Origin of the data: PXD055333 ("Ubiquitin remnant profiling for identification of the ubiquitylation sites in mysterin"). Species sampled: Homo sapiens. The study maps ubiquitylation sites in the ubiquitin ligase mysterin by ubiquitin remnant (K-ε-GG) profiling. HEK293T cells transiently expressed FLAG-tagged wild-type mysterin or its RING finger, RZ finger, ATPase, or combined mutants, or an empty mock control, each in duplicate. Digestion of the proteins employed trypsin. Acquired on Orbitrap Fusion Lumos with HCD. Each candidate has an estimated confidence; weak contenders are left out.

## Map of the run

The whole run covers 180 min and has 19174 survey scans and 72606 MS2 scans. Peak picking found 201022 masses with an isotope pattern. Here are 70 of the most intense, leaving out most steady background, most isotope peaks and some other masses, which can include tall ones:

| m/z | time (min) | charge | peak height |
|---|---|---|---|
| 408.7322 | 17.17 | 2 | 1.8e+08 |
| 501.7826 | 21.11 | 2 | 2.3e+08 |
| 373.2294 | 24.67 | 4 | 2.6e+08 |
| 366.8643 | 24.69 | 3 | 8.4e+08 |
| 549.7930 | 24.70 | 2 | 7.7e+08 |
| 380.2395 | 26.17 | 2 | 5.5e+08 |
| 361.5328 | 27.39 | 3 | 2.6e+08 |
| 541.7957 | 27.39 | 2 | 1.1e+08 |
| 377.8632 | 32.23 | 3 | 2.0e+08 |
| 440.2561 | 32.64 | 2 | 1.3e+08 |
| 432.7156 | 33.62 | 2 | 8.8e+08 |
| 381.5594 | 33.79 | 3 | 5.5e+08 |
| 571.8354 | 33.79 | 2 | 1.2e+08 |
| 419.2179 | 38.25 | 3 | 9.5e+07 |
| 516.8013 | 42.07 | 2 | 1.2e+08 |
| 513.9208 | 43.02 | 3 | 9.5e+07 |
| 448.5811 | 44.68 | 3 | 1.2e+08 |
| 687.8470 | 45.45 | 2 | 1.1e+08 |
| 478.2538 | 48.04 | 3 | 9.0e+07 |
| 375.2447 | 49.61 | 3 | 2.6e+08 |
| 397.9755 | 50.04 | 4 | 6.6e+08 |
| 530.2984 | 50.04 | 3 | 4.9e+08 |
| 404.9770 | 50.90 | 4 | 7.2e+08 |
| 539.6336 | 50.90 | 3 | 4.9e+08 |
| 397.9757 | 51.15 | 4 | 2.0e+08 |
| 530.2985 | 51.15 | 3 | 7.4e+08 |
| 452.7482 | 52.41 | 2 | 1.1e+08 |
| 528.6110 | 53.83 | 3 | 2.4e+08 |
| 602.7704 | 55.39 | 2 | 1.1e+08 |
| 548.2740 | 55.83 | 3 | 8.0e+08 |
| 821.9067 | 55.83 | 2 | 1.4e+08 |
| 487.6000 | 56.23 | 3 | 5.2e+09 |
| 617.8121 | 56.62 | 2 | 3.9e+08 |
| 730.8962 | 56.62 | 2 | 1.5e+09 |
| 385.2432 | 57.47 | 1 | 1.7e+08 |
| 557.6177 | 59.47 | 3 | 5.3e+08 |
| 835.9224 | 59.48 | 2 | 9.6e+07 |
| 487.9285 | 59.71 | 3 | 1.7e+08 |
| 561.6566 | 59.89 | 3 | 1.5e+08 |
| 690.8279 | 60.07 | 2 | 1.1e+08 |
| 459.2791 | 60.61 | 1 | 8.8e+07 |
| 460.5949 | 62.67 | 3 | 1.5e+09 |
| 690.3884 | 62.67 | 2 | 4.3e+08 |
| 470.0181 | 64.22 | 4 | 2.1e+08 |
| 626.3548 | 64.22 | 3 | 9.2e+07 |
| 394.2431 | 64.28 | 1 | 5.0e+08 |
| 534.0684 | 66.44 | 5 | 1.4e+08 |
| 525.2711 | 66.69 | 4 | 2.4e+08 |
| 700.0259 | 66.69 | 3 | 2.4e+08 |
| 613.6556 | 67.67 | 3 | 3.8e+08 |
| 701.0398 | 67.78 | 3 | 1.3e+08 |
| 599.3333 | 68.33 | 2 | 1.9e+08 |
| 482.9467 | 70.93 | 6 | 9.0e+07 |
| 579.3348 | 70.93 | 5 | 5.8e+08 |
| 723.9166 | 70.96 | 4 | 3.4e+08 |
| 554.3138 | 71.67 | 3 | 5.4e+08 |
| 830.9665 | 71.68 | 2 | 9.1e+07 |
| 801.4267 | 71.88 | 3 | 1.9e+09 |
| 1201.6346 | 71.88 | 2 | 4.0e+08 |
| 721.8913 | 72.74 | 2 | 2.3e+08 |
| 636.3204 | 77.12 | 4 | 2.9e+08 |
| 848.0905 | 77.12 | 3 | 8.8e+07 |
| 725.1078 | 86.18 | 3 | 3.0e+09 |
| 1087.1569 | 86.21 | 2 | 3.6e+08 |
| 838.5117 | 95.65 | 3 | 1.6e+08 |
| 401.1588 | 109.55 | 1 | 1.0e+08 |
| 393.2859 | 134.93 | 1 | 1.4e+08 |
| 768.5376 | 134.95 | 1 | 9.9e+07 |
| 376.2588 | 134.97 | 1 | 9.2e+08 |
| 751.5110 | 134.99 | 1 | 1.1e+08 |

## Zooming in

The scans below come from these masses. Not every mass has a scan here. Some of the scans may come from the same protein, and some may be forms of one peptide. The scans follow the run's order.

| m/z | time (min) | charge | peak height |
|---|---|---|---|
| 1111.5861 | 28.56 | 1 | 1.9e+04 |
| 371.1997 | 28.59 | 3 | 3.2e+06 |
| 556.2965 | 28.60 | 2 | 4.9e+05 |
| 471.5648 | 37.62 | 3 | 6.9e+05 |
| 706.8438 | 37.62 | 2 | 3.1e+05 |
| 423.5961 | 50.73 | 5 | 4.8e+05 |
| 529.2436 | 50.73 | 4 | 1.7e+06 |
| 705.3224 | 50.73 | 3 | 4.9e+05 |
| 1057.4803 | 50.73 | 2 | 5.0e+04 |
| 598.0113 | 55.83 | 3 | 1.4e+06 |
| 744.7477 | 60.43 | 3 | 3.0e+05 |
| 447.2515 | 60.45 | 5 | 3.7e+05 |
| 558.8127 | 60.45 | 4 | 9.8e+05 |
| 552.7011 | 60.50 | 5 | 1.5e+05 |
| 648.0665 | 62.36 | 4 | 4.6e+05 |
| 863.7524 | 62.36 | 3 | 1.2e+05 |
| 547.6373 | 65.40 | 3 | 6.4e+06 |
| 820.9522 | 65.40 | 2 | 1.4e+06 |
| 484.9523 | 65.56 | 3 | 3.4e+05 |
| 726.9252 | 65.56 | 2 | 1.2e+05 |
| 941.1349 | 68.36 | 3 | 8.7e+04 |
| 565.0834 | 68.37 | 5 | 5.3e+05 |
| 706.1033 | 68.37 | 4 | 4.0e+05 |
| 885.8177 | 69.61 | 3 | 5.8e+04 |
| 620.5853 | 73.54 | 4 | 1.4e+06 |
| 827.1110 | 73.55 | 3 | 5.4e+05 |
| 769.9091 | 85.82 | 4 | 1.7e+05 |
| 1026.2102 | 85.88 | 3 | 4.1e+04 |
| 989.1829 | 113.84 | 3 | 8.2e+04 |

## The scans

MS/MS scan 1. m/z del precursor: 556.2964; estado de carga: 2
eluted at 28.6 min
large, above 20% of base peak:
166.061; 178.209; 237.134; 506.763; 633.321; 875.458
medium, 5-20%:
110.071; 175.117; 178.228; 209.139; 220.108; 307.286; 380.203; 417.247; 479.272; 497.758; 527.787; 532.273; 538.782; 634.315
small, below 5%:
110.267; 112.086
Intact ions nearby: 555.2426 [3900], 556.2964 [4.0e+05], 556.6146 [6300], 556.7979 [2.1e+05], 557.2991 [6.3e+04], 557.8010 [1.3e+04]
Candidate: VHK[+114.0429]TDLER
Estimated probability: 99%
Protein: Ataxin-3 (ATXN3, P54252)
Peak identities: [(110.071, "immonium H"), (112.086, "immonium R-NH3"), (175.117, "y1"), (209.139, "a2"), (237.134, "b2"), (380.203, "int(HK[+114.0429])"), (417.247, "y3"), (479.272, "b3"), (497.758, "y7-H2O^2"), (506.763, "y7^2"), (532.273, "y4"), (633.321, "y5"), (875.458, "y6")]

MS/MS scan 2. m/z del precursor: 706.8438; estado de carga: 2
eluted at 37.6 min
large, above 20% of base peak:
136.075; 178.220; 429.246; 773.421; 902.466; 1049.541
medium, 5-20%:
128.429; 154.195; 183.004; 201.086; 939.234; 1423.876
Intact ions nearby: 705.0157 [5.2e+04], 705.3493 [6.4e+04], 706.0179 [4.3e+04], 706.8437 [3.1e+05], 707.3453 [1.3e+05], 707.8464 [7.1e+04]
Candidate: EAYFEK[+114.0429]QQQK
Estimated probability: 85%
Could also be: something else (15%)
Protein: Ataxin-3 (ATXN3, P54252)
Peak identities: [(136.075, "immonium Y"), (201.086, "b2"), (773.421, "y5"), (902.466, "y6"), (1049.541, "y7")]

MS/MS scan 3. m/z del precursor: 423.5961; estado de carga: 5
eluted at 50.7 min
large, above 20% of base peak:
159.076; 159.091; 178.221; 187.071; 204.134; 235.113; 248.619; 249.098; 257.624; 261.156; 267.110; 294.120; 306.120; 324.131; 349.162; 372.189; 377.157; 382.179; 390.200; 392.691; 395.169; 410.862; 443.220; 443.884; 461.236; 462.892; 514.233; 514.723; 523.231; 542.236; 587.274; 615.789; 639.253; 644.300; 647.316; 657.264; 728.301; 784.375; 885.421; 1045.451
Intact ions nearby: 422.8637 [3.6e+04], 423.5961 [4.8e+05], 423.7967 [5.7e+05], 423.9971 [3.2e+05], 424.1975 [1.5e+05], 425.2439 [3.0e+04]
Candidate: EHGAFDAVK[+114.0429]C[+57.0215]THWAEGGK
Estimated probability: 99%
Protein: C-1-tetrahydrofolate synthase, cytoplasmic (MTHFD1, P11586)
Peak identities: [(159.076, "int(DA-CO)"), (159.091, "immonium W"), (187.071, "int(DA)"), (204.134, "y2"), (249.098, "b2-H2O"), (261.156, "y3"), (267.110, "b2"), (306.120, "b3-H2O"), (324.131, "b3"), (372.189, "y4-H2O"), (377.157, "b4-H2O"), (390.200, "y4"), (392.691, "y7^2"), (395.169, "b4"), (443.220, "y8^2"), (461.236, "y5"), (462.892, "y11^3"), (523.231, "y9^2"), (542.236, "b5"), (639.253, "b6-H2O"), (644.300, "y10^2"), (647.316, "y6"), (657.264, "b6"), (728.301, "b7"), (784.375, "y7"), (885.421, "y8"), (1045.451, "y9")]

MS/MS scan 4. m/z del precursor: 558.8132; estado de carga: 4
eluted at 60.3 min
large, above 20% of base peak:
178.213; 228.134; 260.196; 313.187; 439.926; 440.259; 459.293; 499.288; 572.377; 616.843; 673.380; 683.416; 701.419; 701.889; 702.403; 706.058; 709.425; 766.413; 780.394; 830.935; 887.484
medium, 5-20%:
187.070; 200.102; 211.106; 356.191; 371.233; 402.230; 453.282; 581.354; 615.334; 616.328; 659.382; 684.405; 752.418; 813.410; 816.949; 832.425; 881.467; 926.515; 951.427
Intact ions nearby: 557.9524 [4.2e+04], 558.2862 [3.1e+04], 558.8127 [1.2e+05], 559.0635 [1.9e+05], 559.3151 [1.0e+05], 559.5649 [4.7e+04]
Candidate: VQQMHRPK[+114.0429]LIGEELAQLK
Estimated probability: 99%
Protein: Ataxin-3 (ATXN3, P54252)
Peak identities: [(187.070, "int(GE)"), (200.102, "int(AQ)"), (211.106, "b2-NH3"), (228.134, "b2"), (260.196, "y2"), (313.187, "int(LAQ)"), (356.191, "b3"), (371.233, "y3-NH3"), (453.282, "int(PK[+114.0429]L)"), (459.293, "y4"), (572.377, "y5"), (616.843, "b9^2"), (673.380, "b10^2"), (701.419, "y6"), (701.889, "b11^2"), (766.413, "b12^2"), (780.394, "b6"), (830.935, "b13^2"), (887.484, "y8")]

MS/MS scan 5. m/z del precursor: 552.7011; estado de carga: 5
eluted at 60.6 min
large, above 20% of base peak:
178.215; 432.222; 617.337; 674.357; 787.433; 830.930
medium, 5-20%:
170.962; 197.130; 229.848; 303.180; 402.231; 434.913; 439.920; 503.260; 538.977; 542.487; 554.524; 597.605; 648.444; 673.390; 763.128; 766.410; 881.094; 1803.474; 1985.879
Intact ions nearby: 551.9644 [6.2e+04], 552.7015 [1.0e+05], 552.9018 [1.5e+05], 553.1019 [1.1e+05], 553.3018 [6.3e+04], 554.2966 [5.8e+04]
Candidate: VQQMHRPK[+114.0429]LIGEELAQLK[+114.0429]EQR
Estimated probability: 30%
Could also be: something else (70%)
Protein: Ataxin-3 (ATXN3, P54252), if the peptide is right
Peak identities: [(303.180, "y2"), (432.222, "y3"), (673.390, "b10^2"), (674.357, "y4"), (766.410, "b12^2"), (787.433, "y5"), (830.930, "b13^2")]

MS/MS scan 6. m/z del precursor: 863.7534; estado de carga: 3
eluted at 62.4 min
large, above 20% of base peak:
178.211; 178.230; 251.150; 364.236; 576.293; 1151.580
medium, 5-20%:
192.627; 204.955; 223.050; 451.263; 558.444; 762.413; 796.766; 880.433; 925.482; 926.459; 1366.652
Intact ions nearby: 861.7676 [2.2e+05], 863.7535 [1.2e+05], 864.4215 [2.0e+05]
Candidate: LHISPSNMTNQNTPEYMEK[+114.0429]IK
Estimated probability: 90%
Protein: Histone deacetylase 2 (HDAC2, Q92769)
Peak identities: [(251.150, "b2"), (364.236, "b3"), (451.263, "b4"), (576.293, "y8^2"), (762.413, "y5"), (880.433, "b8"), (925.482, "y6"), (1151.580, "y8"), (1366.652, "y10")]

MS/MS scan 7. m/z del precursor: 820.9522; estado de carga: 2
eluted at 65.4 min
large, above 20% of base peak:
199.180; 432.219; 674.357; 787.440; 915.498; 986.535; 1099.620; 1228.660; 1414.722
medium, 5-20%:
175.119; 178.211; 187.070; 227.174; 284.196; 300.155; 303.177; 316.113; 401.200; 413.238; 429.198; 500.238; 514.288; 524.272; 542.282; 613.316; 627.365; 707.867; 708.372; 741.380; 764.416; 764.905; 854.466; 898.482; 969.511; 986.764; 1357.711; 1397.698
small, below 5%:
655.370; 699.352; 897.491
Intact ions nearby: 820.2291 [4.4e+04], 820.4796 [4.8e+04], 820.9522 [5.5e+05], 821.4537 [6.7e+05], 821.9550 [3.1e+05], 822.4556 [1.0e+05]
Candidate: LIGEELAQLK[+114.0429]EQR
Estimated probability: 99%
Protein: Ataxin-3 (ATXN3, P54252)
Peak identities: [(175.119, "y1"), (187.070, "int(GE)"), (199.180, "a2"), (227.174, "b2"), (284.196, "b3"), (300.155, "int(IGE)"), (303.177, "y2"), (316.113, "int(GEE)"), (413.238, "b4"), (429.198, "int(IGEE)"), (432.219, "y3"), (514.288, "a5"), (524.272, "b5-H2O"), (542.282, "b5"), (655.370, "b6"), (674.357, "y4"), (699.352, "y11-NH3^2"), (707.867, "y11^2"), (708.372, "y11^2+i"), (787.440, "y5"), (854.466, "b8"), (897.491, "y6-H2O"), (915.498, "y6"), (969.511, "y7-NH3"), (986.535, "y7"), (1099.620, "y8"), (1228.660, "y9"), (1357.711, "y10"), (1397.698, "y11-NH3"), (1414.722, "y11")]

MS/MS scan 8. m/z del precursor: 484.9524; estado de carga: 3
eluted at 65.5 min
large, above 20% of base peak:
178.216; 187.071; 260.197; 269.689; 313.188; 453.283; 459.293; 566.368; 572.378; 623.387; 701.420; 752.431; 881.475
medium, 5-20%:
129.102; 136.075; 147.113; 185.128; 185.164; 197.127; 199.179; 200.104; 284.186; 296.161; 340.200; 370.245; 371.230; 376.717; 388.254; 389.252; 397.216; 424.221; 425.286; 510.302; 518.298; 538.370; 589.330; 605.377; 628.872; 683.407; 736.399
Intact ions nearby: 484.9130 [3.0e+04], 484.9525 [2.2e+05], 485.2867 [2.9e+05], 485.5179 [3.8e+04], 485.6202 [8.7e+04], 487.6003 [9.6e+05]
Compared with scan 4, this peptide measures about 779.39 Da lighter. Recurring here: that scan's y2, y4, y5 and y6. Shifted by that mass, divided by the ion's charge: that scan's b12^2 to 376.717 (b6^2 here).
Candidate: PK[+114.0429]LIGEELAQLK
Estimated probability: 99%
Protein: Ataxin-3 (ATXN3, P54252)
Peak identities: [(129.102, "y1-H2O"), (147.113, "y1"), (185.128, "int(LA)"), (187.071, "int(GE)"), (200.104, "int(AQ)"), (260.197, "y2"), (313.188, "int(LAQ)"), (340.200, "b2"), (370.245, "y3-H2O"), (371.230, "y3-NH3"), (376.717, "b6^2"), (388.254, "y3"), (425.286, "a3"), (453.283, "b3"), (459.293, "y4"), (538.370, "a4"), (566.368, "b4"), (572.378, "y5"), (605.377, "b5-H2O"), (623.387, "b5"), (683.407, "y6-H2O"), (701.420, "y6"), (752.431, "b6"), (881.475, "b7")]

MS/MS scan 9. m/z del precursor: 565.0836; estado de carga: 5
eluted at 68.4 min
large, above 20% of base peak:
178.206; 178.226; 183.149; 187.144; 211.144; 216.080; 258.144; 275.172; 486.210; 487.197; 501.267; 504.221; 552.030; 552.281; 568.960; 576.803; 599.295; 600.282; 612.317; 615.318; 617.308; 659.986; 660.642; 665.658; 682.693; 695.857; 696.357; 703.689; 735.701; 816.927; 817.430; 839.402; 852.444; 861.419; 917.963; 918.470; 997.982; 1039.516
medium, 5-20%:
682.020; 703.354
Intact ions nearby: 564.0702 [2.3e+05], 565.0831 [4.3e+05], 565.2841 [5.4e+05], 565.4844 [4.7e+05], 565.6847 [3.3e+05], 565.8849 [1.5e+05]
Candidate: QGFGNLPIC[+57.0215]MAK[+114.0429]THLSLSHNPEQK
Estimated probability: 99%
Protein: C-1-tetrahydrofolate synthase, cytoplasmic (MTHFD1, P11586)
Peak identities: [(183.149, "int(LP-CO)"), (211.144, "int(LP)"), (258.144, "y2-NH3"), (275.172, "y2"), (486.210, "b5-H2O"), (487.197, "b5-NH3"), (501.267, "y4"), (504.221, "b5"), (576.803, "y10^2"), (599.295, "b6-H2O"), (600.282, "b6-NH3"), (612.317, "y15^3"), (615.318, "y5"), (617.308, "b6"), (665.658, "y16^3"), (695.857, "y12^2"), (696.357, "y12^2+i"), (703.354, "y17^3"), (703.689, "y17^3+i"), (735.701, "y18^3"), (816.927, "y13^2"), (817.430, "y13^2+i"), (839.402, "y7"), (852.444, "y14^2"), (917.963, "y15^2"), (918.470, "y15^2+i"), (997.982, "y16^2"), (1039.516, "y9")]

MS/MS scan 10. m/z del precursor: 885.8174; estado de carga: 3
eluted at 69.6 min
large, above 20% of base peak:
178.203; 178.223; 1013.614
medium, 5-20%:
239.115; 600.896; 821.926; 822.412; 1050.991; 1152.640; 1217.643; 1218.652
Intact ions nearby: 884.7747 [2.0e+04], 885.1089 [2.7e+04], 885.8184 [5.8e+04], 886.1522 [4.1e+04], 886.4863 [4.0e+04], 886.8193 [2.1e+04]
Candidate: THLSLSHNPEQK[+114.0429]GVPTGFILPIR
Estimated probability: 60%
Could also be: something else (40%)
Protein: C-1-tetrahydrofolate synthase, cytoplasmic (MTHFD1, P11586), if the peptide is right
Peak identities: [(239.115, "b2"), (821.926, "b14^2"), (1013.614, "y9"), (1152.640, "y20^2")]

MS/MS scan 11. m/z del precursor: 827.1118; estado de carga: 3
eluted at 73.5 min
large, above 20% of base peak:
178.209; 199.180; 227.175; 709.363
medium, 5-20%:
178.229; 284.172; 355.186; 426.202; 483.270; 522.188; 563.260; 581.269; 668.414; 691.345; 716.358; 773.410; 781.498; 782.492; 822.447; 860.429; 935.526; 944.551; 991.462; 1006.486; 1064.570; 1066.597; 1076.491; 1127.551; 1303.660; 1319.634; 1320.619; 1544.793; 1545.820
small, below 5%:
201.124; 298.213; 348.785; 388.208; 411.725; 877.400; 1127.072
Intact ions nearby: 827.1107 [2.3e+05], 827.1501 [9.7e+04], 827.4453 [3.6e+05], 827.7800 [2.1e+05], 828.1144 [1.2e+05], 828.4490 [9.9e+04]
Candidate: IIAQK[+114.0429]IYGADDIELLPEAQHK
Estimated probability: 99%
Protein: C-1-tetrahydrofolate synthase, cytoplasmic (MTHFD1, P11586)
Peak identities: [(199.180, "a2"), (227.175, "b2"), (284.172, "y2"), (298.213, "b3"), (355.186, "y6^2"), (411.725, "y7^2"), (483.270, "y4"), (563.260, "int(PEAQH)"), (668.414, "b5"), (691.345, "y6-H2O"), (709.363, "y6"), (781.498, "b6"), (822.447, "y7"), (935.526, "y8"), (944.551, "b7"), (1064.570, "y9"), (1127.072, "y19^2"), (1544.793, "b13")]

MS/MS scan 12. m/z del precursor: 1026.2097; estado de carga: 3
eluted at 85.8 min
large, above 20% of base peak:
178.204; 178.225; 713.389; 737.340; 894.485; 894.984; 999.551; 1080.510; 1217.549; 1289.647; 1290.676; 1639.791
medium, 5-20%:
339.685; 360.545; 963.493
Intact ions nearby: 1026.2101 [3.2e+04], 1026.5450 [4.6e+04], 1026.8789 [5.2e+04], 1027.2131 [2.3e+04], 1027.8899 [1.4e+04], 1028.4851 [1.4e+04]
Candidate: MHGGGPTVTAGLPLPK[+114.0429]AYIQENLELVEK
Estimated probability: 45%
Could also be: MHGGGPTVTAGLPLPKAYIQENLELVEK[+114.0429] (15%); something else (40%)
Protein: C-1-tetrahydrofolate synthase, cytoplasmic (MTHFD1, P11586), if the peptide is right
Peak identities for the first candidate: [(737.340, "b8"), (894.485, "y14^2"), (999.551, "y16^2"), (1289.647, "b14")]

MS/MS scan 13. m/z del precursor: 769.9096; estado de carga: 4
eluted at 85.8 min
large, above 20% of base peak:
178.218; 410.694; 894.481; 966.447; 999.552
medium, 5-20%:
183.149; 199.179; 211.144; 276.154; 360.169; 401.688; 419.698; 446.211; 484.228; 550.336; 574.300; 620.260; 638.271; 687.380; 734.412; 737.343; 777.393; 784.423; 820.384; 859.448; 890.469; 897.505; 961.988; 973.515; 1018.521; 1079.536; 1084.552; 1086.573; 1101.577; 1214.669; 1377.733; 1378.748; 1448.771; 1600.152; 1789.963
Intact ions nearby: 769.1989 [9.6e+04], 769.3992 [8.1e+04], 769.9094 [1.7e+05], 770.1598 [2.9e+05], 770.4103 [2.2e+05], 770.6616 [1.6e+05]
Candidate: MHGGGPTVTAGLPLPK[+114.0429]AYIQENLELVEK
Estimated probability: 90%
Protein: C-1-tetrahydrofolate synthase, cytoplasmic (MTHFD1, P11586)
Peak identities: [(183.149, "int(LP-CO)"), (211.144, "int(LP)"), (276.154, "y2"), (360.169, "b8-H2O^2"), (410.694, "b9-H2O^2"), (419.698, "b9^2"), (446.211, "b10-H2O^2"), (550.336, "int(PLPK[+114.0429])"), (574.300, "int(PK[+114.0429]AY)"), (620.260, "b7-H2O"), (638.271, "b7"), (687.380, "int(PK[+114.0429]AYI)"), (737.343, "b8"), (820.384, "b9-H2O"), (894.481, "y14^2"), (966.447, "b11"), (973.515, "y8"), (999.552, "y16^2"), (1079.536, "b12"), (1084.552, "y9-NH3"), (1101.577, "y9"), (1214.669, "y10"), (1377.733, "y11"), (1378.748, "y11+i"), (1448.771, "y12")]

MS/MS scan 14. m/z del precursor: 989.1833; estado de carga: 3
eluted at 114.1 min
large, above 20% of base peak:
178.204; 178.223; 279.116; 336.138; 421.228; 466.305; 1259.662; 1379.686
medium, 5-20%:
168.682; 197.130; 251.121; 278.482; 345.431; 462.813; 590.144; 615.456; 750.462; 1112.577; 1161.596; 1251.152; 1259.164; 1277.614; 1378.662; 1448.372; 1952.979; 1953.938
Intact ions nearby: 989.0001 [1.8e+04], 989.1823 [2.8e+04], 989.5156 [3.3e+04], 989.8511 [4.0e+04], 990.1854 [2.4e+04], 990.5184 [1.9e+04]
Candidate: MFGIPVVVAVNAFK[+114.0429]TDTESELDLISR
Estimated probability: 60%
Could also be: something else (40%)
Protein: C-1-tetrahydrofolate synthase, cytoplasmic (MTHFD1, P11586), if the peptide is right
Peak identities: [(251.121, "a2"), (279.116, "b2"), (336.138, "b3"), (466.305, "int(PVVVA)"), (1259.164, "y22^2"), (1259.662, "y22^2+i"), (1277.614, "y11"), (1378.662, "y12"), (1952.979, "y16")]

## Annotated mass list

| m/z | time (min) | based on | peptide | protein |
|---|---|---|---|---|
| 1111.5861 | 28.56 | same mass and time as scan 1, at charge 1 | VHK[+114.0429]TDLER | ATXN3 |
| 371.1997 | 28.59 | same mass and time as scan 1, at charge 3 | VHK[+114.0429]TDLER | ATXN3 |
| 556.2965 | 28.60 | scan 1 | VHK[+114.0429]TDLER | ATXN3 |
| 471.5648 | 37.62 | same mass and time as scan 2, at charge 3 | EAYFEK[+114.0429]QQQK | ATXN3 |
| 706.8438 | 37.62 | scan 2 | EAYFEK[+114.0429]QQQK | ATXN3 |
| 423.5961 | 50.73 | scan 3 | EHGAFDAVK[+114.0429]C[+57.0215]THWAEGGK | MTHFD1 |
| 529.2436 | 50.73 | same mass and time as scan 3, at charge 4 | EHGAFDAVK[+114.0429]C[+57.0215]THWAEGGK | MTHFD1 |
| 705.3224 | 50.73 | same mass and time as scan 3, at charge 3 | EHGAFDAVK[+114.0429]C[+57.0215]THWAEGGK | MTHFD1 |
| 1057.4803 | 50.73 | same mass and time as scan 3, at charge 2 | EHGAFDAVK[+114.0429]C[+57.0215]THWAEGGK | MTHFD1 |
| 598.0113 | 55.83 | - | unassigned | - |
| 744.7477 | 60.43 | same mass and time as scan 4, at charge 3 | VQQMHRPK[+114.0429]LIGEELAQLK | ATXN3 |
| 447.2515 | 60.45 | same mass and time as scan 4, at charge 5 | VQQMHRPK[+114.0429]LIGEELAQLK | ATXN3 |
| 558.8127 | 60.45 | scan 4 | VQQMHRPK[+114.0429]LIGEELAQLK | ATXN3 |
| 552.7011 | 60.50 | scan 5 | VQQMHRPK[+114.0429]LIGEELAQLK[+114.0429]EQR (only a guess) | ATXN3, if the peptide is right |
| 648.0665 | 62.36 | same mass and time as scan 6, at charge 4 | LHISPSNMTNQNTPEYMEK[+114.0429]IK | HDAC2 |
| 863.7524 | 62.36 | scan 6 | LHISPSNMTNQNTPEYMEK[+114.0429]IK | HDAC2 |
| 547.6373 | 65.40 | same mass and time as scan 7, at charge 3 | LIGEELAQLK[+114.0429]EQR | ATXN3 |
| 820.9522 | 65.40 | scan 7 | LIGEELAQLK[+114.0429]EQR | ATXN3 |
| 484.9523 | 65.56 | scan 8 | PK[+114.0429]LIGEELAQLK | ATXN3 |
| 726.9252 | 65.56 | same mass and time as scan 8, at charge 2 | PK[+114.0429]LIGEELAQLK | ATXN3 |
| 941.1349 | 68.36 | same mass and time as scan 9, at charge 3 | QGFGNLPIC[+57.0215]MAK[+114.0429]THLSLSHNPEQK | MTHFD1 |
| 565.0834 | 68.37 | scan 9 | QGFGNLPIC[+57.0215]MAK[+114.0429]THLSLSHNPEQK | MTHFD1 |
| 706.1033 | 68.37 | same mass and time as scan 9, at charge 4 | QGFGNLPIC[+57.0215]MAK[+114.0429]THLSLSHNPEQK | MTHFD1 |
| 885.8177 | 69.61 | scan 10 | THLSLSHNPEQK[+114.0429]GVPTGFILPIR (uncertain) | MTHFD1, if the peptide is right |
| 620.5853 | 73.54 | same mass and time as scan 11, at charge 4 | IIAQK[+114.0429]IYGADDIELLPEAQHK | MTHFD1 |
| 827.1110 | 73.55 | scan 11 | IIAQK[+114.0429]IYGADDIELLPEAQHK | MTHFD1 |
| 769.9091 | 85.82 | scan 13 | MHGGGPTVTAGLPLPK[+114.0429]AYIQENLELVEK | MTHFD1 |
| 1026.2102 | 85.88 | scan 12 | MHGGGPTVTAGLPLPK[+114.0429]AYIQENLELVEK (only a guess) | MTHFD1, if the peptide is right |
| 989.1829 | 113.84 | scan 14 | MFGIPVVVAVNAFK[+114.0429]TDTESELDLISR (uncertain) | MTHFD1, if the peptide is right |

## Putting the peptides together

- Scans 1, 2, 4, 7 and 8: 5 peptides of Ataxin-3 (ATXN3, P54252). These scans cover residues 183-211 and 286-295 of its 361 residues. Scan 5 may belong here too.
- Scans 3, 9, 11 and 13: 4 peptides of C-1-tetrahydrofolate synthase, cytoplasmic (MTHFD1, P11586). These scans cover residues 706-733, 776-793, 828-848 and 855-878 of its 935 residues. Scans 10, 12 and 14 may belong here too.